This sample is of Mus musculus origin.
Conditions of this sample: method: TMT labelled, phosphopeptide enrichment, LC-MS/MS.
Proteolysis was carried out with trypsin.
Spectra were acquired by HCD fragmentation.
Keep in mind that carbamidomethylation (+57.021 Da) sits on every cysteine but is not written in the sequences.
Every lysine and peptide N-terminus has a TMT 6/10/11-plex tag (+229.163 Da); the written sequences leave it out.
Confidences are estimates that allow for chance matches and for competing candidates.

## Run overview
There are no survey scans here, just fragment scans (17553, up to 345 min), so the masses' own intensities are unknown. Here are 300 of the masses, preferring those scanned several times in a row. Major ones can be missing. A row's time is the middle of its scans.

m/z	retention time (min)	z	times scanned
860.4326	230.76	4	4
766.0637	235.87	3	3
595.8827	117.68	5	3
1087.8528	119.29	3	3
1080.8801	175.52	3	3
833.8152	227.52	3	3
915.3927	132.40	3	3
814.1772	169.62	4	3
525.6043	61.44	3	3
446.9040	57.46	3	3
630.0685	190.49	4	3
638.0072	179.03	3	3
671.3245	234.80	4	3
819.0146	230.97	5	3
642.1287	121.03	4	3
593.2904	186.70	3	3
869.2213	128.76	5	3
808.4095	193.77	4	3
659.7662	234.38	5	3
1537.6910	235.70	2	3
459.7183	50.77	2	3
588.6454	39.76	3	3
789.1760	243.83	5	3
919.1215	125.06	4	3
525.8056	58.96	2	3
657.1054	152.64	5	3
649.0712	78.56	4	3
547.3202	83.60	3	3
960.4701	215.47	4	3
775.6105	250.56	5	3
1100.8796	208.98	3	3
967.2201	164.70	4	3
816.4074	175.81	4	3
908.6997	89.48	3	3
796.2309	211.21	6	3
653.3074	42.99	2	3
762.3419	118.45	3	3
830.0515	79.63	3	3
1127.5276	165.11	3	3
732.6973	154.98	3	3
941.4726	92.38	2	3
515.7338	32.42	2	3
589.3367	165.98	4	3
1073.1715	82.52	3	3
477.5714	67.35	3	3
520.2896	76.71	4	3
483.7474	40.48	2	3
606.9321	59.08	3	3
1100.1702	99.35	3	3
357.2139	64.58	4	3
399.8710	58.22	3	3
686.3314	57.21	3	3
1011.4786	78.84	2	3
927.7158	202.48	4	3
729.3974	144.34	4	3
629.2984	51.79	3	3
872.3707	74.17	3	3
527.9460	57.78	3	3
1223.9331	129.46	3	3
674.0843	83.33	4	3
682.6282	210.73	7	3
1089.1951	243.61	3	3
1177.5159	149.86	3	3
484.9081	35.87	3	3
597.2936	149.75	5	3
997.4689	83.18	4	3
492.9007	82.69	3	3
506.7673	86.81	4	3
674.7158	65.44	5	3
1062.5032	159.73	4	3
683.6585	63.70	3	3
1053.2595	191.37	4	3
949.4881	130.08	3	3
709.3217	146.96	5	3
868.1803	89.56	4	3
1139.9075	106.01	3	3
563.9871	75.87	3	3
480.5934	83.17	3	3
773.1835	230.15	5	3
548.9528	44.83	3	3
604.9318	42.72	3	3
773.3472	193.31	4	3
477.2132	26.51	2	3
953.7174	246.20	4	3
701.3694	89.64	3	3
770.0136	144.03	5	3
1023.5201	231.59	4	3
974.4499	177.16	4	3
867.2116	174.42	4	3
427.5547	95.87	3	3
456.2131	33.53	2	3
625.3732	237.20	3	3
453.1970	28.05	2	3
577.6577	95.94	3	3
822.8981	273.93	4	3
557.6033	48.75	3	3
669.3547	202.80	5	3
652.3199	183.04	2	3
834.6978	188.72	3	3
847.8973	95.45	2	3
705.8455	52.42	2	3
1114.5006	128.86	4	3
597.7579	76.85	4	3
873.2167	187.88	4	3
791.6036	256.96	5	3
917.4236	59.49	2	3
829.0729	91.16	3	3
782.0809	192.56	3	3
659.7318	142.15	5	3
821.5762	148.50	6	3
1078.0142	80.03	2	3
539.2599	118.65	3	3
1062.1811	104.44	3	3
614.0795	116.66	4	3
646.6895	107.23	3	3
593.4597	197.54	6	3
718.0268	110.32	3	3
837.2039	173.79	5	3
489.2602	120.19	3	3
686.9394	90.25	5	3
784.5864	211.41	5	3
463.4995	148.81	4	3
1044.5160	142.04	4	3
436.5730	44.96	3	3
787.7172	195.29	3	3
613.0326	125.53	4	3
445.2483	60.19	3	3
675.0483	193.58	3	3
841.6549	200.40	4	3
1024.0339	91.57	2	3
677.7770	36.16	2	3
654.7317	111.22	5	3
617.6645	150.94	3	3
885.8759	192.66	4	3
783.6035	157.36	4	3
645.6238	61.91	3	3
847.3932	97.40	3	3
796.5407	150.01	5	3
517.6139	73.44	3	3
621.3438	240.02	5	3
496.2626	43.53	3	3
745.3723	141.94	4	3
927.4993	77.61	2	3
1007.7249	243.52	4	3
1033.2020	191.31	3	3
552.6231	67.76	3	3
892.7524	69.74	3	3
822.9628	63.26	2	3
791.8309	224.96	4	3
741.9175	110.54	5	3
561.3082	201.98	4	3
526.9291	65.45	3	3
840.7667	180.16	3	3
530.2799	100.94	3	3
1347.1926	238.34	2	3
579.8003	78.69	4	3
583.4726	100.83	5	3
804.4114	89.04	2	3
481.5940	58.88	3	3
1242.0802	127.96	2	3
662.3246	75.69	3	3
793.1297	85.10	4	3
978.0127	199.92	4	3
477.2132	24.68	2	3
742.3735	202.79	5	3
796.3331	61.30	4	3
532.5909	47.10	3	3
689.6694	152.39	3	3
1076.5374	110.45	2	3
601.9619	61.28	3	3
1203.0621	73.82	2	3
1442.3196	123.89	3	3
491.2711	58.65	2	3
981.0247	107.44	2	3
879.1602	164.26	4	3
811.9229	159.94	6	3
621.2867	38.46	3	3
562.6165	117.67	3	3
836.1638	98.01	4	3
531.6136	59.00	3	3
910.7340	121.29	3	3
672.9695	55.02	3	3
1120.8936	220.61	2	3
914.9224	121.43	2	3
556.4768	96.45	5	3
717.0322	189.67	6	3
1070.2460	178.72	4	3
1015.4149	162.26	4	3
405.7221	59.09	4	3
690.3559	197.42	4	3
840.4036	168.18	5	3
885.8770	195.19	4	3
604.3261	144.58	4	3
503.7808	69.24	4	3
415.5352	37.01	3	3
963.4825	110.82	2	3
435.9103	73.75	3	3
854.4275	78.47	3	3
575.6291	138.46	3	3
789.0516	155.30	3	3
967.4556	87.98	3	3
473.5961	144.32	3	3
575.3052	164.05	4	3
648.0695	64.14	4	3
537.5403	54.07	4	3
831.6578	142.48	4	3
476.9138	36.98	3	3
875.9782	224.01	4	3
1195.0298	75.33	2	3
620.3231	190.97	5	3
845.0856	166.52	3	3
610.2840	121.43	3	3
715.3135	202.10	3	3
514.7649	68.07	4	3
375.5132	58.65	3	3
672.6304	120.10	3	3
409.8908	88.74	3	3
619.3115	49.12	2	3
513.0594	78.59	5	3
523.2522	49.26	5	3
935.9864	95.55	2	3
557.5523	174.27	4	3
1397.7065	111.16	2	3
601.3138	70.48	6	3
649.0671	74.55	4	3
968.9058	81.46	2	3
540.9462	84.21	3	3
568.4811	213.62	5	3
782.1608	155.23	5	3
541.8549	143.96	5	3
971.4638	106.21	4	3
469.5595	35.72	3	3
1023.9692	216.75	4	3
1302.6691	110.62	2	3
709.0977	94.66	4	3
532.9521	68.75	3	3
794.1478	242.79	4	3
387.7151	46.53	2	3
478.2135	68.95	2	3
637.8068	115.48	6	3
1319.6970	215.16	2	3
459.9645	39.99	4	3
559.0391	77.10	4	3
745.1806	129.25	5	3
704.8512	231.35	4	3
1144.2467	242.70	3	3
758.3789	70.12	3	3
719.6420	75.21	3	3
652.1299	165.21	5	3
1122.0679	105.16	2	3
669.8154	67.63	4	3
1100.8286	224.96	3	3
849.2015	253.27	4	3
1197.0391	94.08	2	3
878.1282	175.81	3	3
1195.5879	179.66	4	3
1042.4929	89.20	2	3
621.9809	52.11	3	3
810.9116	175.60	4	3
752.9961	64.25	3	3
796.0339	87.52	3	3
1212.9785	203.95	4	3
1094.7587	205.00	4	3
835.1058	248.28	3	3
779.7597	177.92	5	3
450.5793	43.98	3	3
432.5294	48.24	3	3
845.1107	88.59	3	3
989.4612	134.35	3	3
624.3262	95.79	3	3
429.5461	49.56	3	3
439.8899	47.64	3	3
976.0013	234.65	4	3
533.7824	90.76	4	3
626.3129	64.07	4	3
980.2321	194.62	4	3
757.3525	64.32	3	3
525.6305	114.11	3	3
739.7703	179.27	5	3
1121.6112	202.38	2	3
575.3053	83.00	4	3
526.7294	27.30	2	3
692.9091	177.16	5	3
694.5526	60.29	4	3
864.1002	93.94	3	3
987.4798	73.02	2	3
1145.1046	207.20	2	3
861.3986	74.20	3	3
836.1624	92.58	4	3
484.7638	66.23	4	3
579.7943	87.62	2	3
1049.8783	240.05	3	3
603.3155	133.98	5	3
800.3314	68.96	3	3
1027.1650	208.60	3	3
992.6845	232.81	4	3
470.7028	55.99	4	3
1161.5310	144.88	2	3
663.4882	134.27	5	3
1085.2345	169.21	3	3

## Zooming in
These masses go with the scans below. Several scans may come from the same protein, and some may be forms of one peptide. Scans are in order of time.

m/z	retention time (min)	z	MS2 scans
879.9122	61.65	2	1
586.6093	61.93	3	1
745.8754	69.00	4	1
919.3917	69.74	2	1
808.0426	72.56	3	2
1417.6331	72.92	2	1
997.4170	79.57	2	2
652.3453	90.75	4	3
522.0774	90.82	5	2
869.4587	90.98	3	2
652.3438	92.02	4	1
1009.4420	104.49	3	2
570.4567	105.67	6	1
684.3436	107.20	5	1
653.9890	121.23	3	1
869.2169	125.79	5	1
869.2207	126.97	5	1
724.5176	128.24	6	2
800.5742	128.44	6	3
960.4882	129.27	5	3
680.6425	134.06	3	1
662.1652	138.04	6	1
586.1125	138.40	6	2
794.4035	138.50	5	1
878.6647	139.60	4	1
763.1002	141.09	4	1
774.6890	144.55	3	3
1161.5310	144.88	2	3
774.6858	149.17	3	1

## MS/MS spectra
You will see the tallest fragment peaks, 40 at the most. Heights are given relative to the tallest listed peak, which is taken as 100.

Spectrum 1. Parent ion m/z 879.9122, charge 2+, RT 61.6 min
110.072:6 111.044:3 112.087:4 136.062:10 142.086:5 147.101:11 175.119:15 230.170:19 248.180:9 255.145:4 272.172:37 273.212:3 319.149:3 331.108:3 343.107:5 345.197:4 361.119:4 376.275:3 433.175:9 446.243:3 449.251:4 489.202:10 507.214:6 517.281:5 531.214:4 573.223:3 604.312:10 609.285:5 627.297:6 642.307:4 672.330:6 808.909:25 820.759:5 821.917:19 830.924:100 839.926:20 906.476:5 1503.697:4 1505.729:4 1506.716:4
What each peak is: 272.172 -> y2 | 230.170 -> cleaved tag | 175.119 -> y1 | 604.312 -> b4 | 672.330 -> y6 | 517.281 -> b3 | 255.145 -> y2-NH3 | 345.197 -> b1 | 112.087 -> immonium R-NH3 | 446.243 -> b2
Candidate: DTASLSTT[Phospho]PSESPR with an M+1 precursor
Assignment confidence: 0.35
Not ruled out: DTASLS[Phospho]TTPSESPR with an M+1 precursor (prob. 0.30); DTASLST[Phospho]TPSESPR with an M+1 precursor (prob. 0.10); DTASLSTTPSES[Phospho]PR with an M+1 precursor (prob. 0.10)
Localization is not certain.

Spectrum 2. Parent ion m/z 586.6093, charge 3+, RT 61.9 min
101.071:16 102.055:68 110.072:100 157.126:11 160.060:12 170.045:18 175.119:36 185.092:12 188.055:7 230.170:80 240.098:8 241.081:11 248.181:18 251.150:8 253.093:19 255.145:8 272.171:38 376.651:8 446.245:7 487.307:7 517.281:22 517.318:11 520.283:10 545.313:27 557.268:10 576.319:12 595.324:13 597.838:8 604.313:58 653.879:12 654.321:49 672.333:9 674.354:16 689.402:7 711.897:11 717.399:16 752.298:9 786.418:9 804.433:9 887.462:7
What each peak is: 230.170 -> cleaved tag | 102.055 -> immonium E | 604.313 -> b4 | 654.321 -> y6-H3PO4 | 272.171 -> y2 | 175.119 -> y1 | 517.281 -> b3 | 717.399 -> b5 | 576.319 -> a4 | 557.268 -> y5-H3PO4 | 804.433 -> b6 | 752.298 -> y6 | 786.418 -> b6-H2O | 255.145 -> y2-NH3 | 376.651 -> y6^2 | 887.462 -> b7-H2O | 689.402 -> a5 | 446.245 -> b2
Candidate: DTASLSTTPSES[Phospho]PR
Assignment confidence: 0.95

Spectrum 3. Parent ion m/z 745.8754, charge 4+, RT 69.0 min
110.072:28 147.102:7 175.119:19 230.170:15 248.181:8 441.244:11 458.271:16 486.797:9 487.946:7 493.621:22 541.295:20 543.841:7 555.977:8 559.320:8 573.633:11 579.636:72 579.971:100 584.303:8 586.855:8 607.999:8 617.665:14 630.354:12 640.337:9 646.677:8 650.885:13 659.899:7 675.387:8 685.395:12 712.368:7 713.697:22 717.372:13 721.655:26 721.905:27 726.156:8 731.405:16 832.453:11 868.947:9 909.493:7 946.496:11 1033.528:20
What each peak is: 110.072 -> immonium H | 1033.528 -> y10 | 175.119 -> y1 | 731.405 -> y7 | 458.271 -> y4 | 230.170 -> cleaved tag | 650.885 -> b8^2 | 630.354 -> y6 | 685.395 -> b9-H3PO4^2 | 832.453 -> y8 | 946.496 -> y9 | 441.244 -> y4-NH3 | 868.947 -> b12-H3PO4^2 | 486.797 -> b5^2 | 586.855 -> b7^2 | 559.320 -> y5
Candidate: QKEAGLSQS[Phospho]HDDLSNTTATPSVR
Assignment confidence: 0.95

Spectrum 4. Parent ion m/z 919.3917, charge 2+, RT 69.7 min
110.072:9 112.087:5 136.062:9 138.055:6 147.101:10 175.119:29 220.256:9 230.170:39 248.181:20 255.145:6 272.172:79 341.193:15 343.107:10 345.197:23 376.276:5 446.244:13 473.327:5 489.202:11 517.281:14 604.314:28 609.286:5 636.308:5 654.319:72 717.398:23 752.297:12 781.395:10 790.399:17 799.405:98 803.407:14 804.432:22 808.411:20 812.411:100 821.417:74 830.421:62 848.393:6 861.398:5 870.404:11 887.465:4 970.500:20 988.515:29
Against scan 2, this peptide measures about 79.96 Da heavier. Recurring here: that scan's b2, b3, b4, b5, b6, y1, y2 and y6.
What each peak is: 272.172 -> y2 | 654.319 -> y6-H3PO4 | 230.170 -> cleaved tag | 175.119 -> y1 | 988.515 -> b8-H3PO4 | 604.314 -> b4 | 345.197 -> b1 | 717.398 -> b5 | 804.432 -> b6 | 341.193 -> y3-H3PO4 | 517.281 -> b3 | 446.244 -> b2 | 752.297 -> y6 | 870.404 -> precursor-H3PO4^2 | 255.145 -> y2-NH3 | 112.087 -> immonium R-NH3 | 887.465 -> b7-H2O
Candidate: DTASLSTT[Phospho]PSES[Phospho]PR
Assignment confidence: 0.85
Not ruled out: DTASLST[Phospho]TPSES[Phospho]PR (prob. 0.10)
Localization is not certain.

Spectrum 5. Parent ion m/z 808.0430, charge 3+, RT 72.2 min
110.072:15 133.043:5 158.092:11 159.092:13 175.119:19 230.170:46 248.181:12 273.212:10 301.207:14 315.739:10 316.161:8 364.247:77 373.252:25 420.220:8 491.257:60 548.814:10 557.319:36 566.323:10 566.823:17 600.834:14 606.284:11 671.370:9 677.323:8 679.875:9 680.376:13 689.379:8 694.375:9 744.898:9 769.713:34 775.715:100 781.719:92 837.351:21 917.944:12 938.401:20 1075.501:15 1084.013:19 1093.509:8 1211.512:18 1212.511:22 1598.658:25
What each peak is: 364.247 -> b3-H3PO4^2 | 491.257 -> y5 | 230.170 -> cleaved tag | 557.319 -> b7-H3PO4^2 | 1212.511 -> y11 M+1 | 837.351 -> y8 | 938.401 -> y9 | 175.119 -> y1 | 1211.512 -> y11 | 600.834 -> b8-H3PO4^2 | 301.207 -> b1 | 159.092 -> immonium W | 158.092 -> y1-NH3 | 606.284 -> y6 | 273.212 -> a1 | 420.220 -> y4 | 316.161 -> y3-NH3 | 677.323 -> y7 | 133.043 -> immonium C(cam)
Candidate: AKS[Phospho]PSSDSWTCADASTGR
Assignment confidence: 0.70
Not ruled out: AKSPSS[Phospho]DSWTCADASTGR (prob. 0.15); AKSPS[Phospho]SDSWTCADASTGR (prob. 0.10)
Localization is not certain.

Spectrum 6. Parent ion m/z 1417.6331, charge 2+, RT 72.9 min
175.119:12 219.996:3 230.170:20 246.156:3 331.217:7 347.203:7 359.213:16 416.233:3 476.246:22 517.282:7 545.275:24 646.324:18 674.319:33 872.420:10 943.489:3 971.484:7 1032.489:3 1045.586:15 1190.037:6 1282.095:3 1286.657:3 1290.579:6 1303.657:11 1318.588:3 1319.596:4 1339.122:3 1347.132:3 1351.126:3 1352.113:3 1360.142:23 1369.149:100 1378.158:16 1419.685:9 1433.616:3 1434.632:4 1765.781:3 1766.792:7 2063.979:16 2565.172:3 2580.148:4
What each peak is: 674.319 -> b4 | 545.275 -> b3 | 476.246 -> y4 | 230.170 -> cleaved tag | 646.324 -> a4 | 359.213 -> b1 | 1045.586 -> y7 | 175.119 -> y1 | 1303.657 -> y9 | 872.420 -> b6 | 347.203 -> y3 | 331.217 -> a1 | 971.484 -> b7 | 517.282 -> a3 | 1319.596 -> b10-H3PO4 M+1 | 246.156 -> y2 | 1433.616 -> b11-H3PO4 | 943.489 -> a7 | 1318.588 -> b10-H3PO4 | 416.233 -> b2
Candidate: EGEEPTVYS[Phospho]DDEEPKDETAR
Assignment confidence: 0.99

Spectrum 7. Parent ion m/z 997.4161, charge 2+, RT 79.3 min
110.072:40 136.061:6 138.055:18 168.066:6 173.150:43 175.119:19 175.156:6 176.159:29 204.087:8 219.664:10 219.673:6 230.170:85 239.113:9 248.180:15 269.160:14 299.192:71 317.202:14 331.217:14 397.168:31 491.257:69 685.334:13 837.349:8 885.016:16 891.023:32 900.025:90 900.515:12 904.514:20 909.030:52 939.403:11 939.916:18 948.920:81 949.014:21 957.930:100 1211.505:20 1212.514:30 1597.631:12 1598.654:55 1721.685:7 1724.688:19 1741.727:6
What each peak is: 230.170 -> cleaved tag | 491.257 -> y5 | 397.168 -> b1 | 1212.514 -> y11 M+1 | 1211.505 -> y11 | 175.119 -> y1 | 685.334 -> b5-H3PO4 | 1597.631 -> y15 | 837.349 -> y8
Candidate: S[Phospho]PSSDSWTCADASTGR
Assignment confidence: 0.85

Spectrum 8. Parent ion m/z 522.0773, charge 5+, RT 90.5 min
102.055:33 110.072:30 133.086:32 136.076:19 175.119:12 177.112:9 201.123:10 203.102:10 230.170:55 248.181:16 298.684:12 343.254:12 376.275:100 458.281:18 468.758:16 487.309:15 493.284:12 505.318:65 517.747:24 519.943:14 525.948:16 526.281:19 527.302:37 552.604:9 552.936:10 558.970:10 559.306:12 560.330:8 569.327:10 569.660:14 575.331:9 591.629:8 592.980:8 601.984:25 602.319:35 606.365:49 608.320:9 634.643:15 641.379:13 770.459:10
What each peak is: 376.275 -> y1 | 505.318 -> y2 | 230.170 -> cleaved tag | 606.365 -> y3 | 527.302 -> b3-H3PO4 | 102.055 -> immonium E | 517.747 -> b7-H3PO4^2 | 458.281 -> b2 | 634.643 -> b12^3 | 487.309 -> y2-H2O | 343.254 -> b1 | 770.459 -> int PSKVE | 201.123 -> int VT | 591.629 -> b11^3
Candidate: LDS[Phospho]PSRS[Phospho]PSKVEVTEK
Assignment confidence: 0.85
Not ruled out: LDS[Phospho]PS[Phospho]RSPSKVEVTEK (prob. 0.10)
Localization is not certain.

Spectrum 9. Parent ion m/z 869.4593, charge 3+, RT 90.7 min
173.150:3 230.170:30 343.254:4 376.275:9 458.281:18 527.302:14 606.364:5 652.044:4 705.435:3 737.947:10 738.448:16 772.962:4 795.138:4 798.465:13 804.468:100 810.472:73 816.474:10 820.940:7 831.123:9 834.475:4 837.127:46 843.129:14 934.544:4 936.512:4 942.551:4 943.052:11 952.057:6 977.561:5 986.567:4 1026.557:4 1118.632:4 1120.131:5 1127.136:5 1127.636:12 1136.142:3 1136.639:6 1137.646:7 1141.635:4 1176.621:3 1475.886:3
Same neutral mass as scan 8, in a different charge state and at about the same time. Recurring here: that scan's b1, b2, y1 and y3.
What each peak is: 230.170 -> cleaved tag | 458.281 -> b2 | 738.448 -> y9^2 M+1 | 527.302 -> b3-H3PO4 | 737.947 -> y9^2 | 376.275 -> y1 | 606.364 -> y3 | 834.475 -> y5 | 343.254 -> b1 | 942.551 -> y13-H3PO4^2 | 705.435 -> y4
Candidate: LDS[Phospho]PSRS[Phospho]PSKVEVTEK
Assignment confidence: 0.80
Not ruled out: LDS[Phospho]PS[Phospho]RSPSKVEVTEK (prob. 0.15)
Localization is not certain.

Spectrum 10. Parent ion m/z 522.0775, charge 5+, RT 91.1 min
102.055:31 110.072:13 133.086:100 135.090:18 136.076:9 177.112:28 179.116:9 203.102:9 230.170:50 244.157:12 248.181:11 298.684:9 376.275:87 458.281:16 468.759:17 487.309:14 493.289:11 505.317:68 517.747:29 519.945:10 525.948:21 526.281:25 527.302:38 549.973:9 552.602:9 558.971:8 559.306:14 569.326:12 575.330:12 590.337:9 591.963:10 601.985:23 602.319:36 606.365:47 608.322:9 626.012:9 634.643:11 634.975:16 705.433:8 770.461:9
Same precursor as scan 8. Shared peaks include that scan's b2, b12^3, y1, y2 and y3.
What each peak is: 376.275 -> y1 | 505.317 -> y2 | 230.170 -> cleaved tag | 606.365 -> y3 | 527.302 -> b3-H3PO4 | 102.055 -> immonium E | 517.747 -> b7-H3PO4^2 | 634.975 -> b12^3 M+1 | 458.281 -> b2 | 487.309 -> y2-H2O | 244.157 -> y2-H2O^2 | 634.643 -> b12^3 | 770.461 -> int PSKVE | 705.433 -> y4
Candidate: LDS[Phospho]PSRS[Phospho]PSKVEVTEK
Assignment confidence: 0.75
Not ruled out: LDS[Phospho]PS[Phospho]RSPSKVEVTEK (prob. 0.10)
Localization is not certain.

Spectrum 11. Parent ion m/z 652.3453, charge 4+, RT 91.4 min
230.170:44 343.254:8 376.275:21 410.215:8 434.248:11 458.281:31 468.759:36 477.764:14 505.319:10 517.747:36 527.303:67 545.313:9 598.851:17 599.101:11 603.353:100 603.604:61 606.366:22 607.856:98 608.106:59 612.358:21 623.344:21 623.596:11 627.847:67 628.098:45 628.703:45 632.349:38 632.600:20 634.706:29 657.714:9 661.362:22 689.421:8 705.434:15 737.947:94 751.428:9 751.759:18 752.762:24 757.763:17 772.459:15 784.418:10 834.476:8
The same neutral mass as scan 8, at another charge. The peaks in common include that scan's b1, b2, y1, y2 and y3.
What each peak is: 737.947 -> y9^2 | 627.847 -> precursor-H3PO4^4 | 527.303 -> b3-H3PO4 | 628.098 -> precursor-H3PO4^4 M+1 | 230.170 -> cleaved tag | 517.747 -> b7-H3PO4^2 | 458.281 -> b2 | 661.362 -> y13^3 | 606.366 -> y3 | 376.275 -> y1 | 705.434 -> y4 | 772.459 -> y10-H3PO4^2 | 434.248 -> b6-H3PO4^2 | 505.319 -> y2 | 834.476 -> y5 | 689.421 -> y8^2 | 343.254 -> b1
Candidate: LDS[Phospho]PSRS[Phospho]PSKVEVTEK
Assignment confidence: 0.75
Not ruled out: LDSPS[Phospho]RS[Phospho]PSKVEVTEK (prob. 0.20)
Localization is not certain.

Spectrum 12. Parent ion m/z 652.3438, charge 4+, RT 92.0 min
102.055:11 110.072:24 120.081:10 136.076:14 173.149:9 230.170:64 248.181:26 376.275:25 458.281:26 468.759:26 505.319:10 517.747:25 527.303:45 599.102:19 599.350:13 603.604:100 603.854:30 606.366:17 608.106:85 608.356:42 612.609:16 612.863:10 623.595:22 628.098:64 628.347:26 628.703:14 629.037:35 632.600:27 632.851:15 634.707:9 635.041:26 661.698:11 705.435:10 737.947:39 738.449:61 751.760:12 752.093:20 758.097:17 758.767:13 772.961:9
The same neutral mass as scan 8, at another charge, but 2 min later. The peaks in common include scan 8's b2, y1, y2 and y3.
What each peak is: 230.170 -> cleaved tag | 738.449 -> y9^2 M+1 | 527.303 -> b3-H3PO4 | 737.947 -> y9^2 | 458.281 -> b2 | 517.747 -> b7-H3PO4^2 | 376.275 -> y1 | 606.366 -> y3 | 102.055 -> immonium E | 705.435 -> y4 | 505.319 -> y2
Candidate: LDS[Phospho]PSRS[Phospho]PSKVEVTEK
Assignment confidence: 0.80
Not ruled out: LDS[Phospho]PS[Phospho]RSPSKVEVTEK (prob. 0.05)
Localization is not certain.

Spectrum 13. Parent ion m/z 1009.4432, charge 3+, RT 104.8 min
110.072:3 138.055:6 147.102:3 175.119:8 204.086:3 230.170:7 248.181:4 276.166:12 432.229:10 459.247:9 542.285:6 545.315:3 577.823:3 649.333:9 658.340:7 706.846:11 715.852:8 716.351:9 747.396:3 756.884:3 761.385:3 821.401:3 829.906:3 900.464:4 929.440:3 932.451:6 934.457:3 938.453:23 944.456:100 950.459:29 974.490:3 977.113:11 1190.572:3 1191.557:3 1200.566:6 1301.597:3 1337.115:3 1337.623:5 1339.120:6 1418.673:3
What each peak is: 276.166 -> y2 | 706.846 -> b11-H3PO4^2 | 432.229 -> b2 | 459.247 -> b6^2 | 649.333 -> b10-H3PO4^2 | 175.119 -> y1 | 230.170 -> cleaved tag | 542.285 -> b8-H3PO4^2 | 900.464 -> b6-NH3 | 761.385 -> b5 | 747.396 -> y7 | 1418.673 -> y14-H3PO4 | 974.490 -> y10-H3PO4 | 1190.572 -> y12-H3PO4 | 545.315 -> b3
Candidate: SDISERPS[Phospho]VDDVESETGS[Phospho]TGALETR
Assignment confidence: 0.55
Not ruled out: SDISERPS[Phospho]VDDVESET[Phospho]GSTGALETR (prob. 0.30); SDISERPS[Phospho]VDDVES[Phospho]ETGSTGALETR (prob. 0.10)
Localization is not certain.

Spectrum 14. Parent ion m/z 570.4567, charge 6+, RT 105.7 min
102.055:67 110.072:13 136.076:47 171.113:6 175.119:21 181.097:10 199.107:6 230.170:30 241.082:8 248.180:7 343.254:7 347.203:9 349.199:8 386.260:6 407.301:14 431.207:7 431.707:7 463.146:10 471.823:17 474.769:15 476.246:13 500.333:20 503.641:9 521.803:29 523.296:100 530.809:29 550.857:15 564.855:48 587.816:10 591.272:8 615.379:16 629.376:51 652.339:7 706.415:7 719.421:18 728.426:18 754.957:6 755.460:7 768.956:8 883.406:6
Relative to scan 6, this peptide measures about 583.44 Da heavier. Recurring here: scan 6's y1, y3 and y4.
What each peak is: 523.296 -> y7^2 | 102.055 -> immonium E | 629.376 -> b7^2 | 564.855 -> b6^2 | 136.076 -> immonium Y | 230.170 -> cleaved tag | 175.119 -> y1 | 500.333 -> b5^2 | 728.426 -> b9^2 | 719.421 -> b9-H2O^2 | 471.823 -> b4^2 | 474.769 -> y6^2 | 407.301 -> b3^2 | 476.246 -> y4 | 181.097 -> int PT-H2O | 587.816 -> y8^2 | 347.203 -> y3 | 768.956 -> b10-H2O^2 | 349.199 -> y7^3 | 591.272 -> y5 | 343.254 -> b1 | 652.339 -> y9^2 | 883.406 -> y13-H3PO4^2 | 199.107 -> int PT | 171.113 -> int PT-CO
Candidate: LLKEGEEPTVYS[Phospho]DDEEPKDETAR
Assignment confidence: 0.55
Not ruled out: LLKEGEEPTVY[Phospho]SDDEEPKDETAR (prob. 0.25); LLKEGEEPT[Phospho]VYSDDEEPKDETAR (prob. 0.15)
Localization is not certain.

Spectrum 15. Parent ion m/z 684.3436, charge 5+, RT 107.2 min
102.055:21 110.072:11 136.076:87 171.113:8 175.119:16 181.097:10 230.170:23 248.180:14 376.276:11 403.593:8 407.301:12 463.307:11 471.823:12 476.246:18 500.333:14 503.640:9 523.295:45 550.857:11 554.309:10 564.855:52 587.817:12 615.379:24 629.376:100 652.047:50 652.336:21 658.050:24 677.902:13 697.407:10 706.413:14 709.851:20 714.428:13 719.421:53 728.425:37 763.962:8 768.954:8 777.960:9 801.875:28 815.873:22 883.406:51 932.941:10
What each peak is: 629.376 -> b7^2 | 136.076 -> immonium Y | 719.421 -> b9-H2O^2 | 564.855 -> b6^2 | 883.406 -> y13-H3PO4^2 | 523.295 -> y7^2 | 728.425 -> b9^2 | 801.875 -> y12-H3PO4^2 | 230.170 -> cleaved tag | 652.336 -> y9^2 | 102.055 -> immonium E | 709.851 -> y10^2 | 476.246 -> y4 | 175.119 -> y1 | 500.333 -> b5^2 | 677.902 -> b8^2 | 471.823 -> b4^2 | 587.817 -> y8^2 | 407.301 -> b3^2 | 463.307 -> b4-NH3^2 | 932.941 -> y14-H3PO4^2 | 777.960 -> b10^2 | 768.954 -> b10-H2O^2
Candidate: LLKEGEEPTVYS[Phospho]DDEEPKDETAR
Assignment confidence: 0.95

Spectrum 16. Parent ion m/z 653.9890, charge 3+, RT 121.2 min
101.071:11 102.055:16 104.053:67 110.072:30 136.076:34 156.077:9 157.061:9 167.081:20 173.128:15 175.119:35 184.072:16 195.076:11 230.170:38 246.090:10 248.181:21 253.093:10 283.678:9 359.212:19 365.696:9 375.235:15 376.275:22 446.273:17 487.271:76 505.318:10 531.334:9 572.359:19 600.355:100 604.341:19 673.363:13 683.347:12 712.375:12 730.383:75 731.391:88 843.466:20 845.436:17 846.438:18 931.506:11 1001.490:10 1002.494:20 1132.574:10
What each peak is: 600.355 -> b3 | 731.391 -> b4 | 487.271 -> b2 | 730.383 -> y8-H3PO4 | 104.053 -> immonium M | 230.170 -> cleaved tag | 175.119 -> y1 | 843.466 -> y9-H3PO4 | 572.359 -> a3 | 359.212 -> b1 | 604.341 -> y6 | 846.438 -> b5 M+1 | 845.436 -> b5 | 446.273 -> y4 | 102.055 -> immonium E | 375.235 -> y3 | 673.363 -> y7-H3PO4 | 101.071 -> immonium Q | 1001.490 -> b7-H2O | 246.090 -> int MN | 365.696 -> y8-H3PO4^2
Candidate: EQLMNSSLGS[Phospho]GTASLR
Assignment confidence: 0.98

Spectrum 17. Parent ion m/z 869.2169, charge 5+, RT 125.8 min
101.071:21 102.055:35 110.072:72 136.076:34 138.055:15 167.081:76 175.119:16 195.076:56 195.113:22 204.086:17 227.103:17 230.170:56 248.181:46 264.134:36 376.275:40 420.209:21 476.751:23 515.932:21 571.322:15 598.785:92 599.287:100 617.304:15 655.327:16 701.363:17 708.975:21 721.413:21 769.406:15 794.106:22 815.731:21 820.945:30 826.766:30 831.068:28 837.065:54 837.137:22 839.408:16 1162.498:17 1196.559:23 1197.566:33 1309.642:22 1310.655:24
What each peak is: 599.287 -> b8^2 M+1 | 598.785 -> b8^2 | 110.072 -> immonium H | 230.170 -> cleaved tag | 376.275 -> y1 | 102.055 -> immonium E | 1310.655 -> b9 M+1 | 476.751 -> b6^2 | 1196.559 -> b8 | 1309.642 -> b9 | 420.209 -> b5^2 | 101.071 -> immonium Q | 839.408 -> b5 | 655.327 -> b9^2
Candidate: EVHDELEDLPS[Phospho]PPPPLS[Phospho]PPPTTS[Phospho]PHKQTEDK
Assignment confidence: 0.20
Not ruled out: EVHDELEDLPS[Phospho]PPPPLSPPPTTS[Phospho]PHKQT[Phospho]EDK (prob. 0.05); EVHDELEDLPS[Phospho]PPPPLS[Phospho]PPPTTSPHKQT[Phospho]EDK (prob. 0.05)
Localization is not certain.

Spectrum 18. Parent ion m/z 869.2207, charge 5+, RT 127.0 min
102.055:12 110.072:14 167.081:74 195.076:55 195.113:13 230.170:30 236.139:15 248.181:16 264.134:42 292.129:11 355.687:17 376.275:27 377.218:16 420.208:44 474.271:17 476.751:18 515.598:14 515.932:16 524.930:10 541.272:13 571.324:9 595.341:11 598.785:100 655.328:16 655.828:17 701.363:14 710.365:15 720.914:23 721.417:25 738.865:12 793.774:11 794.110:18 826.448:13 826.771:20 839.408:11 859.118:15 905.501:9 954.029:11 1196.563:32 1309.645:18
What each peak is: 598.785 -> b8^2 | 420.208 -> b5^2 | 1196.563 -> b8 | 230.170 -> cleaved tag | 376.275 -> y1 | 721.417 -> y8^2 M+1 | 720.914 -> y8^2 | 1309.645 -> b9 | 476.751 -> b6^2 | 355.687 -> b4^2 | 474.271 -> y2-NH3 | 655.828 -> b9^2 M+1 | 655.328 -> b9^2 | 710.365 -> b4 | 110.072 -> immonium H | 195.113 -> int PP | 541.272 -> b7^2 | 102.055 -> immonium E | 839.408 -> b5 | 595.341 -> b3
Candidate: EVHDELEDLPS[Phospho]PPPPLS[Phospho]PPPTTS[Phospho]PHKQTEDK
Assignment confidence: 0.50
Not ruled out: EVHDELEDLPS[Phospho]PPPPLS[Phospho]PPPTT[Phospho]SPHKQTEDK (prob. 0.05); EVHDELEDLPS[Phospho]PPPPLS[Phospho]PPPT[Phospho]TSPHKQTEDK (prob. 0.05); EVHDELEDLPS[Phospho]PPPPLSPPPT[Phospho]TS[Phospho]PHKQTEDK (prob. 0.05)
Localization is not certain.

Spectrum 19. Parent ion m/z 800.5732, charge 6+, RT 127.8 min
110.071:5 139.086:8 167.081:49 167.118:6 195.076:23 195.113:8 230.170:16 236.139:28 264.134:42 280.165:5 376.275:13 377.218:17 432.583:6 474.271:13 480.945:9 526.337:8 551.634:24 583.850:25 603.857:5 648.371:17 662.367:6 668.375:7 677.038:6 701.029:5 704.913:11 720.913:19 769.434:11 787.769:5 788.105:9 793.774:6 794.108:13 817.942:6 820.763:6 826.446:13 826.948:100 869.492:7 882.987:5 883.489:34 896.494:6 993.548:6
What each peak is: 826.948 -> b10^2 | 883.489 -> b11^2 | 583.850 -> b6^2 | 551.634 -> b10^3 | 720.913 -> y8^2 | 648.371 -> b7^2 | 230.170 -> cleaved tag | 376.275 -> y1 | 474.271 -> y2-NH3 | 769.434 -> b9^2 | 704.913 -> b8^2 | 480.945 -> y8^3 | 526.337 -> b5^2 | 195.113 -> int PP | 432.583 -> b7^3 | 817.942 -> b10-H2O^2 | 167.118 -> int PP-CO | 603.857 -> y6^2 | 701.029 -> y14^3 | 110.071 -> immonium H
Candidate: VKEVHDELEDLPS[Phospho]PPPPLS[Phospho]PPPTTS[Phospho]PHKQTEDK
Assignment confidence: 0.50
Not ruled out: VKEVHDELEDLPS[Phospho]PPPPLSPPPT[Phospho]TS[Phospho]PHKQTEDK (prob. 0.05); VKEVHDELEDLPS[Phospho]PPPPLSPPPTT[Phospho]S[Phospho]PHKQTEDK (prob. 0.05); VKEVHDELEDLPS[Phospho]PPPPLS[Phospho]PPPT[Phospho]TSPHKQTEDK (prob. 0.05)
Localization is not certain.

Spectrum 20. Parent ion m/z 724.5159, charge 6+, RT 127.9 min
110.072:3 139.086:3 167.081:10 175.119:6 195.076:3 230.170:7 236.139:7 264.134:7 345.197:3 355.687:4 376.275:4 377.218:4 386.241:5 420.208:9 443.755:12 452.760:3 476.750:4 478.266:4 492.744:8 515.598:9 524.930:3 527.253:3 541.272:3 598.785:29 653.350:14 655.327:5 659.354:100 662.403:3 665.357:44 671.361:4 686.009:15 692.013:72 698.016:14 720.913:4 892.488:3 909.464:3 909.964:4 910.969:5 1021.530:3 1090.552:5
What each peak is: 598.785 -> b8^2 | 420.208 -> b5^2 | 230.170 -> cleaved tag | 655.327 -> b9^2 | 720.913 -> y8^2 | 355.687 -> b4^2 | 476.750 -> b6^2 | 376.275 -> y1 | 541.272 -> b7^2 | 110.072 -> immonium H
Candidate: EVHDELEDLPS[Phospho]PPPPLS[Phospho]PPPTTS[Phospho]PHKQTEDK
Assignment confidence: 0.40
Not ruled out: EVHDELEDLPS[Phospho]PPPPLS[Phospho]PPPT[Phospho]TSPHKQTEDK (prob. 0.05); EVHDELEDLPS[Phospho]PPPPLSPPPT[Phospho]TS[Phospho]PHKQTEDK (prob. 0.05)
Localization is not certain.

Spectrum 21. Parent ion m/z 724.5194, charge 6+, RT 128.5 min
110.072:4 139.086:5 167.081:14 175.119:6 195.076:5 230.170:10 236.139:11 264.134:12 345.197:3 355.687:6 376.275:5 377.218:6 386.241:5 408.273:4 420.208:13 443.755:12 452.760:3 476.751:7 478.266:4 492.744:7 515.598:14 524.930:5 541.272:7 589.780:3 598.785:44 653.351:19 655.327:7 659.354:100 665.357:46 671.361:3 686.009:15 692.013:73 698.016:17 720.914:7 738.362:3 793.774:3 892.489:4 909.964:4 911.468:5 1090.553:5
What each peak is: 598.785 -> b8^2 | 420.208 -> b5^2 | 230.170 -> cleaved tag | 655.327 -> b9^2 | 541.272 -> b7^2 | 476.751 -> b6^2 | 720.914 -> y8^2 | 355.687 -> b4^2 | 376.275 -> y1 | 110.072 -> immonium H | 738.362 -> b11-H3PO4^2 | 589.780 -> b8-H2O^2
Candidate: EVHDELEDLPS[Phospho]PPPPLS[Phospho]PPPTTS[Phospho]PHKQTEDK
Assignment confidence: 0.55
Not ruled out: EVHDELEDLPS[Phospho]PPPPLS[Phospho]PPPT[Phospho]TSPHKQTEDK (prob. 0.05); EVHDELEDLPS[Phospho]PPPPLS[Phospho]PPPTT[Phospho]SPHKQTEDK (prob. 0.05); EVHDELEDLPS[Phospho]PPPPLSPPPT[Phospho]TS[Phospho]PHKQTEDK (prob. 0.05)
Localization is not certain.

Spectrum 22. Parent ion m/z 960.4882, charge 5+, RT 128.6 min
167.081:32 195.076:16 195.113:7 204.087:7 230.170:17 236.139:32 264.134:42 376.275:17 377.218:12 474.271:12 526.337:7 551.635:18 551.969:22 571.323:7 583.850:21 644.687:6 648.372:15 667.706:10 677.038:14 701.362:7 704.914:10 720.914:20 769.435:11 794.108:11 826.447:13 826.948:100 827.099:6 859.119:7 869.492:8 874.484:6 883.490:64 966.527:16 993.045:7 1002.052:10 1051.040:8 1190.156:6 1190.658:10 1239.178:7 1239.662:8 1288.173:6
What each peak is: 826.948 -> b10^2 | 883.490 -> b11^2 | 551.969 -> b10^3 M+1 | 583.850 -> b6^2 | 720.914 -> y8^2 | 551.635 -> b10^3 | 230.170 -> cleaved tag | 376.275 -> y1 | 966.527 -> b13-H3PO4^2 | 648.372 -> b7^2 | 474.271 -> y2-NH3 | 769.435 -> b9^2 | 1002.052 -> y14-H3PO4^2 | 704.914 -> b8^2 | 1051.040 -> y14^2 | 195.113 -> int PP | 526.337 -> b5^2 | 874.484 -> b11-H2O^2
Candidate: VKEVHDELEDLPS[Phospho]PPPPLS[Phospho]PPPTTS[Phospho]PHKQTEDK
Assignment confidence: 0.70
Not ruled out: VKEVHDELEDLPS[Phospho]PPPPLS[Phospho]PPPT[Phospho]TSPHKQTEDK (prob. 0.10); VKEVHDELEDLPS[Phospho]PPPPLS[Phospho]PPPTT[Phospho]SPHKQTEDK (prob. 0.05)
Localization is not certain.

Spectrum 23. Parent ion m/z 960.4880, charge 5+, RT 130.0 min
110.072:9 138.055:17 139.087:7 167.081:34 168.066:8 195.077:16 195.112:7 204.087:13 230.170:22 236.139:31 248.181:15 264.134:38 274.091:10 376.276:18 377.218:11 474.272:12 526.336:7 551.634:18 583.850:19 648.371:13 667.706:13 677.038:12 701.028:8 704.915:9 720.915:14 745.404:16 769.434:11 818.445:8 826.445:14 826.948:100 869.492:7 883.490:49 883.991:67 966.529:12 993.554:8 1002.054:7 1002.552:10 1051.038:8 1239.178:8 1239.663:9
What each peak is: 826.948 -> b10^2 | 883.991 -> b11^2 M+1 | 883.490 -> b11^2 | 230.170 -> cleaved tag | 583.850 -> b6^2 | 551.634 -> b10^3 | 376.276 -> y1 | 720.915 -> y8^2 | 648.371 -> b7^2 | 966.529 -> b13-H3PO4^2 | 474.272 -> y2-NH3 | 769.434 -> b9^2 | 1002.552 -> y14-H3PO4^2 M+1 | 110.072 -> immonium H | 704.915 -> b8^2 | 701.028 -> y14^3 | 1051.038 -> y14^2 | 195.112 -> int PP | 1002.054 -> y14-H3PO4^2 | 526.336 -> b5^2
Candidate: VKEVHDELEDLPS[Phospho]PPPPLS[Phospho]PPPTTS[Phospho]PHKQTEDK
Assignment confidence: 0.70
Not ruled out: VKEVHDELEDLPS[Phospho]PPPPLS[Phospho]PPPT[Phospho]TSPHKQTEDK (prob. 0.10); VKEVHDELEDLPS[Phospho]PPPPLS[Phospho]PPPTT[Phospho]SPHKQTEDK (prob. 0.05)
Localization is not certain.

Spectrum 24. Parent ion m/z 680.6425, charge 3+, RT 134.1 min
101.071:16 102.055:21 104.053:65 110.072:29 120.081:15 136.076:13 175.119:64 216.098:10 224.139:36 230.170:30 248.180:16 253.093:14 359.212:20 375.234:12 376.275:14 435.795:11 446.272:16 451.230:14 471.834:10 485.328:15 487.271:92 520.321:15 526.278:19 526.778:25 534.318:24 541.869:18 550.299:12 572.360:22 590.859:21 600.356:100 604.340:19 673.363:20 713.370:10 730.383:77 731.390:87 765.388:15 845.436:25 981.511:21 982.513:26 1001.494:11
What each peak is: 600.356 -> b3 | 487.271 -> b2 | 731.390 -> b4 | 730.383 -> y8-H3PO4 | 104.053 -> immonium M | 175.119 -> y1 | 230.170 -> cleaved tag | 845.436 -> b5 | 572.360 -> a3 | 102.055 -> immonium E | 359.212 -> b1 | 673.363 -> y7-H3PO4 | 604.340 -> y6 | 446.272 -> y4 | 101.071 -> immonium Q | 375.234 -> y3 | 1001.494 -> b7-H3PO4
Candidate: EQLMNS[Phospho]SLGS[Phospho]GTASLR
Assignment confidence: 0.50
Not ruled out: EQLMNSS[Phospho]LGS[Phospho]GTASLR (prob. 0.50)
Localization is not certain.

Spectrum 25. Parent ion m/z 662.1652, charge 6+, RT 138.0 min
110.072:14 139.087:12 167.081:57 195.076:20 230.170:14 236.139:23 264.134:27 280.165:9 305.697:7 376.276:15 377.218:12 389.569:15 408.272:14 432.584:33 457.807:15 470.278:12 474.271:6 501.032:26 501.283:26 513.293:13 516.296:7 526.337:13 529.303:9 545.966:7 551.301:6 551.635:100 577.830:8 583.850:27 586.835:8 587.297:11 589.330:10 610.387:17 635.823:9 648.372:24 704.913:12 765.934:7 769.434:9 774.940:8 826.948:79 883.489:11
What each peak is: 551.635 -> b10^3 | 826.948 -> b10^2 | 432.584 -> b7^3 | 583.850 -> b6^2 | 648.372 -> b7^2 | 610.387 -> y3 | 457.807 -> b4^2 | 376.276 -> y1 | 389.569 -> b6^3 | 230.170 -> cleaved tag | 110.072 -> immonium H | 408.272 -> b3^2 | 526.337 -> b5^2 | 513.293 -> b9^3 | 704.913 -> b8^2 | 470.278 -> b8^3 | 587.297 -> y8^2 | 883.489 -> b11^2 | 589.330 -> b11^3 | 769.434 -> b9^2 | 635.823 -> y9^2 | 586.835 -> y9-H3PO4^2 | 305.697 -> y3^2
Candidate: VKEVHDELEDLPS[Phospho]PPPPLS[Phospho]PPPTTS[Phospho]PHK
Assignment confidence: 0.75
Not ruled out: VKEVHDELEDLPS[Phospho]PPPPLS[Phospho]PPPTT[Phospho]SPHK (prob. 0.05); VKEVHDELEDLPS[Phospho]PPPPLS[Phospho]PPPT[Phospho]TSPHK (prob. 0.05)
Localization is not certain.

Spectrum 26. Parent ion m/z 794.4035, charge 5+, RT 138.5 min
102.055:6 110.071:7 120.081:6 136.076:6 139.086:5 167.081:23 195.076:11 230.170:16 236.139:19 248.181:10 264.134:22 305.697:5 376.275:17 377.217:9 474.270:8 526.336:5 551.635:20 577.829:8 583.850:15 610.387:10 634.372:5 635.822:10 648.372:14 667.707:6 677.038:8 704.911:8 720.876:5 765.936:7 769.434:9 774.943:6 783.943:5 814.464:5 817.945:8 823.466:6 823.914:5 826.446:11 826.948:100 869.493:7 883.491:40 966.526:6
What each peak is: 826.948 -> b10^2 | 883.491 -> b11^2 | 551.635 -> b10^3 | 376.275 -> y1 | 230.170 -> cleaved tag | 583.850 -> b6^2 | 648.372 -> b7^2 | 610.387 -> y3 | 635.822 -> y9^2 | 769.434 -> b9^2 | 817.945 -> b10-H2O^2 | 704.911 -> b8^2 | 110.071 -> immonium H | 102.055 -> immonium E | 966.526 -> b13-H3PO4^2 | 526.336 -> b5^2 | 305.697 -> y3^2
Candidate: VKEVHDELEDLPS[Phospho]PPPPLS[Phospho]PPPTTS[Phospho]PHK
Assignment confidence: 0.70
Not ruled out: VKEVHDELEDLPS[Phospho]PPPPLS[Phospho]PPPTT[Phospho]SPHK (prob. 0.10); VKEVHDELEDLPS[Phospho]PPPPLS[Phospho]PPPT[Phospho]TSPHK (prob. 0.05)
Localization is not certain.

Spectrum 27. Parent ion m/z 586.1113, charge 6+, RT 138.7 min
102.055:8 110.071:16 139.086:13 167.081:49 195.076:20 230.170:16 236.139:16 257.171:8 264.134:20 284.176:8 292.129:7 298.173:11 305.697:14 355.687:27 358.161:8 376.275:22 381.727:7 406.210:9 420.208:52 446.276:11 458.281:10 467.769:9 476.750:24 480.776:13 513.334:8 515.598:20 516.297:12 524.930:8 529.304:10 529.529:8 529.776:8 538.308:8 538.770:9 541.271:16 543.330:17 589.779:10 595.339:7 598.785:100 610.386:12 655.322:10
What each peak is: 598.785 -> b8^2 | 420.208 -> b5^2 | 355.687 -> b4^2 | 476.750 -> b6^2 | 376.275 -> y1 | 541.271 -> b7^2 | 110.071 -> immonium H | 230.170 -> cleaved tag | 305.697 -> y3^2 | 610.386 -> y3 | 298.173 -> b3^2 | 589.779 -> b8-H2O^2 | 655.322 -> b9^2 | 458.281 -> b2 | 538.770 -> y7^2 | 102.055 -> immonium E | 538.308 -> y8-H3PO4^2 | 257.171 -> y2^2 | 513.334 -> y2 | 358.161 -> int DEL | 595.339 -> b3
Candidate: EVHDELEDLPS[Phospho]PPPPLS[Phospho]PPPTTS[Phospho]PHK
Assignment confidence: 0.70
Not ruled out: EVHDELEDLPS[Phospho]PPPPLS[Phospho]PPPTT[Phospho]SPHK (prob. 0.10); EVHDELEDLPS[Phospho]PPPPLS[Phospho]PPPT[Phospho]TSPHK (prob. 0.10)
Localization is not certain.

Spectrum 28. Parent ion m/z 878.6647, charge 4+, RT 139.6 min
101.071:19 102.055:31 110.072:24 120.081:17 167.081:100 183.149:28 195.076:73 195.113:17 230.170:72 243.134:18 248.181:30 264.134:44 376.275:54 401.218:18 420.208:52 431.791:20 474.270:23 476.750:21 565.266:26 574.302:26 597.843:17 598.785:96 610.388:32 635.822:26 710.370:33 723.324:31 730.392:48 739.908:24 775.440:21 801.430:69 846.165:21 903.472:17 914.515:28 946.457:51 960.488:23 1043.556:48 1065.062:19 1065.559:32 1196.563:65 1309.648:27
What each peak is: 598.785 -> b8^2 | 230.170 -> cleaved tag | 1196.563 -> b8 | 376.275 -> y1 | 420.208 -> b5^2 | 710.370 -> b4 | 610.388 -> y3 | 102.055 -> immonium E | 1309.648 -> b9 | 635.822 -> y9^2 | 110.072 -> immonium H | 476.750 -> b6^2
Candidate: EVHDELEDLPS[Phospho]PPPPLS[Phospho]PPPTTS[Phospho]PHK
Assignment confidence: 0.65
Not ruled out: EVHDELEDLPS[Phospho]PPPPLS[Phospho]PPPTT[Phospho]SPHK (prob. 0.10); EVHDELEDLPS[Phospho]PPPPLS[Phospho]PPPT[Phospho]TSPHK (prob. 0.05)
Localization is not certain.

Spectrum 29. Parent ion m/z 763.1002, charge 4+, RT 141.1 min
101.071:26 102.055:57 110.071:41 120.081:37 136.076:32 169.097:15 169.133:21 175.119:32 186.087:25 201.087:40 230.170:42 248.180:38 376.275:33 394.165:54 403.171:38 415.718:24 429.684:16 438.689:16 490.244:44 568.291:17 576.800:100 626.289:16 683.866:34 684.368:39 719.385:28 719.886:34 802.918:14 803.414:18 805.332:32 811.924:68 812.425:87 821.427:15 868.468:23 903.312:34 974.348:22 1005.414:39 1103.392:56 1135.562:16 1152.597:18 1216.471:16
What each peak is: 576.800 -> y11-H3PO4^2 | 812.425 -> y7-H2O | 811.924 -> y16-H3PO4^2 | 102.055 -> immonium E | 1103.392 -> b8 | 490.244 -> y4 | 230.170 -> cleaved tag | 201.087 -> int AE | 1005.414 -> b8-H3PO4 | 684.368 -> y13-H3PO4^2 M+1 | 683.866 -> y13-H3PO4^2 | 719.886 -> y14-H3PO4^2 M+1 | 903.312 -> b6 | 805.332 -> b6-H3PO4 | 175.119 -> y1 | 719.385 -> y14-H3PO4^2 | 101.071 -> immonium Q | 186.087 -> int GQ | 415.718 -> y7^2 | 868.468 -> y17-H3PO4^2 | 974.348 -> b7 | 1152.597 -> y11-H3PO4 | 1216.471 -> b9
Candidate: S[Phospho]SSCGDAELLGQATLPVGS[Phospho]PSRPMSR
Assignment confidence: 0.30
Not ruled out: SSS[Phospho]CGDAELLGQATLPVGS[Phospho]PSRPMSR (prob. 0.20); SS[Phospho]SCGDAELLGQATLPVGS[Phospho]PSRPMSR (prob. 0.20); S[Phospho]SSCGDAELLGQATLPVGSPS[Phospho]RPMSR (prob. 0.10)
Localization is not certain.

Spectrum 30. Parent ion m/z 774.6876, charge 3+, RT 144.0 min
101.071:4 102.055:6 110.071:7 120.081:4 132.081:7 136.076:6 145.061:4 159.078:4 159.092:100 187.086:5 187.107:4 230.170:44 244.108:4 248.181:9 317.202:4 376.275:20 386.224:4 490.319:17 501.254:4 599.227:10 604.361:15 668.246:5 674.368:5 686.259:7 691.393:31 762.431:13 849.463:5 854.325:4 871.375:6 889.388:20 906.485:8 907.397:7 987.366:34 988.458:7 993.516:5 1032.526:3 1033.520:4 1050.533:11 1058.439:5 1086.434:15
What each peak is: 159.092 -> immonium W | 230.170 -> cleaved tag | 987.366 -> b6 | 691.393 -> y4 | 376.275 -> y1 | 889.388 -> b6-H3PO4 | 490.319 -> y2 | 1086.434 -> b7 | 604.361 -> y3 | 762.431 -> y5 | 1050.533 -> y9 | 599.227 -> b3 | 906.485 -> y7 | 988.458 -> b7-H3PO4 | 686.259 -> b4 | 849.463 -> y6 | 993.516 -> y8 | 674.368 -> y4-NH3 | 1058.439 -> a7 | 668.246 -> b4-H2O | 244.108 -> int WG | 145.061 -> int GS | 317.202 -> b1 | 501.254 -> b3-H3PO4 | 159.078 -> int SA | 1033.520 -> y9-NH3 | 854.325 -> b5-H2O | 386.224 -> b2-H3PO4 | 1032.526 -> y9-H2O
Candidate: SS[Phospho]DSWDVWGSGSASNNK
Assignment confidence: 0.95

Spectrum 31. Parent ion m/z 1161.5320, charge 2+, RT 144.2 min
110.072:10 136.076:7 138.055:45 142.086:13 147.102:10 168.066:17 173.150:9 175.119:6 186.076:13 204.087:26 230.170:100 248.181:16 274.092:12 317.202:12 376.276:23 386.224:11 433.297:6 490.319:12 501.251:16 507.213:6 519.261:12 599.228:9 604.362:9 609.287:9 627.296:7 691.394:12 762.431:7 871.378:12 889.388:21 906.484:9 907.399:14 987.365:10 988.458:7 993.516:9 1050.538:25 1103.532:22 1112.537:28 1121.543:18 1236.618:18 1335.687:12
Same neutral mass as scan 30, at another charge and at about the same time. Recurring here: that scan's y1, y2, y3, y4, y5, y7, y8 and y9.
What each peak is: 230.170 -> cleaved tag | 1112.537 -> precursor-H3PO4^2 | 1050.538 -> y9 | 376.276 -> y1 | 889.388 -> b6-H3PO4 | 1236.618 -> y10 | 501.251 -> b3-H3PO4 | 1335.687 -> y11 | 490.319 -> y2 | 691.394 -> y4 | 317.202 -> b1 | 386.224 -> b2-H3PO4 | 987.365 -> b6 | 599.228 -> b3 | 604.362 -> y3 | 906.484 -> y7 | 993.516 -> y8 | 988.458 -> b7-H3PO4 | 762.431 -> y5
Candidate: SS[Phospho]DSWDVWGSGSASNNK
Assignment confidence: 0.75
Not ruled out: SSDS[Phospho]WDVWGSGSASNNK (prob. 0.20)
Localization is not certain.

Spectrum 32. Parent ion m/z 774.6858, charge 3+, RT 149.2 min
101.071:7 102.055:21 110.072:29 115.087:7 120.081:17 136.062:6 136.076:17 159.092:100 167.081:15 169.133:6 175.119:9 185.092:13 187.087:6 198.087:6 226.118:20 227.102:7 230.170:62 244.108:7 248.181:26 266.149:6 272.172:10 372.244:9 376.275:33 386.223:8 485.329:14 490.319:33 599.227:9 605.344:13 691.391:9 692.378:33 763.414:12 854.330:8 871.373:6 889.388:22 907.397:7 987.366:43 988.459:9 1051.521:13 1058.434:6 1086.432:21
The same precursor as scan 30, but 5 min later. The peaks in common include that scan's b3, b6, b7, y1, y2 and y4.
What each peak is: 159.092 -> immonium W | 230.170 -> cleaved tag | 987.366 -> b6 | 376.275 -> y1 | 490.319 -> y2 | 889.388 -> b6-H3PO4 | 1086.432 -> b7 | 599.227 -> b3 | 988.459 -> b7-H3PO4 | 691.391 -> y4 | 854.330 -> b5-H2O | 386.223 -> b2-H3PO4 | 244.108 -> int WG | 1058.434 -> a7
Candidate: SS[Phospho]DSWDVWGSGSASNNK
Assignment confidence: 0.55
Not ruled out: S[Phospho]SDSWDVWGSGSASNNK (prob. 0.35)
Localization is not certain.

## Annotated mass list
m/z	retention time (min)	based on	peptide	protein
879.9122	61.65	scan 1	DTASLSTT[Phospho]PSESPR with an M+1 precursor (site uncertain)	Gphn
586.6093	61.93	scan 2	DTASLSTTPSES[Phospho]PR	Gphn
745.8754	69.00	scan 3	QKEAGLSQS[Phospho]HDDLSNTTATPSVR	C2cd2l
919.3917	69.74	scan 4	DTASLSTT[Phospho]PSES[Phospho]PR (site uncertain)	Gphn
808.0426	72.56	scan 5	AKS[Phospho]PSSDSWTCADASTGR (site uncertain)	Arfgap1
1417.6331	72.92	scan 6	EGEEPTVYS[Phospho]DDEEPKDETAR	Pgrmc1
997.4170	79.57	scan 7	S[Phospho]PSSDSWTCADASTGR	Arfgap1
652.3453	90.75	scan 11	LDS[Phospho]PSRS[Phospho]PSKVEVTEK (site uncertain)	C2cd2l
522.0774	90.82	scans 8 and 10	LDS[Phospho]PSRS[Phospho]PSKVEVTEK (site uncertain)	C2cd2l
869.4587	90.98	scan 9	LDS[Phospho]PSRS[Phospho]PSKVEVTEK (site uncertain)	C2cd2l
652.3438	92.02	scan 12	LDS[Phospho]PSRS[Phospho]PSKVEVTEK (site uncertain)	C2cd2l
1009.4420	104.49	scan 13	SDISERPS[Phospho]VDDVESETGS[Phospho]TGALETR (site uncertain)	C2cd2l
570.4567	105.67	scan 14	LLKEGEEPTVYS[Phospho]DDEEPKDETAR (site uncertain)	Pgrmc1
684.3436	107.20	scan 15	LLKEGEEPTVYS[Phospho]DDEEPKDETAR	Pgrmc1
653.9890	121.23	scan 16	EQLMNSSLGS[Phospho]GTASLR	Dlg4
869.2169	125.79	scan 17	EVHDELEDLPS[Phospho]PPPPLS[Phospho]PPPTTS[Phospho]PHKQTEDK (only a guess)	Gphn, if the peptide is right
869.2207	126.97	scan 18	EVHDELEDLPS[Phospho]PPPPLS[Phospho]PPPTTS[Phospho]PHKQTEDK (only a guess)	Gphn, if the peptide is right
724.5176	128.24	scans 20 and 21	EVHDELEDLPS[Phospho]PPPPLS[Phospho]PPPTTS[Phospho]PHKQTEDK (uncertain)	Gphn, if the peptide is right
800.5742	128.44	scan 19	VKEVHDELEDLPS[Phospho]PPPPLS[Phospho]PPPTTS[Phospho]PHKQTEDK (only a guess)	Gphn, if the peptide is right
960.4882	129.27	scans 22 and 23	VKEVHDELEDLPS[Phospho]PPPPLS[Phospho]PPPTTS[Phospho]PHKQTEDK (site uncertain)	Gphn
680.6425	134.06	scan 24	EQLMNS[Phospho]SLGS[Phospho]GTASLR (site uncertain)	Dlg4
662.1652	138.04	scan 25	VKEVHDELEDLPS[Phospho]PPPPLS[Phospho]PPPTTS[Phospho]PHK (site uncertain)	Gphn
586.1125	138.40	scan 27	EVHDELEDLPS[Phospho]PPPPLS[Phospho]PPPTTS[Phospho]PHK (site uncertain)	Gphn
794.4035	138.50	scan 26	VKEVHDELEDLPS[Phospho]PPPPLS[Phospho]PPPTTS[Phospho]PHK (site uncertain)	Gphn
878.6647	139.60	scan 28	EVHDELEDLPS[Phospho]PPPPLS[Phospho]PPPTTS[Phospho]PHK (uncertain)	Gphn, if the peptide is right
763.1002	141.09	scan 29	S[Phospho]SSCGDAELLGQATLPVGS[Phospho]PSRPMSR (only a guess)	C2cd2l, if the peptide is right
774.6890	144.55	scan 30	SS[Phospho]DSWDVWGSGSASNNK	Arfgap1
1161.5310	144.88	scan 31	SS[Phospho]DSWDVWGSGSASNNK (site uncertain)	Arfgap1
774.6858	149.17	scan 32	SS[Phospho]DSWDVWGSGSASNNK (site uncertain)	Arfgap1

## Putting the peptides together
- Scans 1, 2, 4, 22, 23, 25, 26 and 27: 4 peptides of Gephyrin (Gphn, Q8BUV3). These scans cover residues 176-208 and 259-272 of its 769 residues. Scans 17, 18, 19, 20, 21 and 28 may belong here too.
- Scans 3, 8, 9, 10, 11, 12 and 13: 3 peptides of Phospholipid transfer protein C2CD2L (C2cd2l, Q80X80). These scans cover residues 462-477, 606-630 and 654-676 of its 706 residues. Scan 29 may belong here too.
- Scans 5, 7, 30, 31 and 32: 3 peptides of ADP-ribosylation factor GTPase-activating protein 1 (Arfgap1, Q9EPJ9). These scans cover residues 340-357 and 359-375 of its 414 residues.
- Scans 6, 14 and 15: 2 peptides of Membrane-associated progesterone receptor component 1 (Pgrmc1, O55022). These scans cover residues 170-192 of its 195 residues.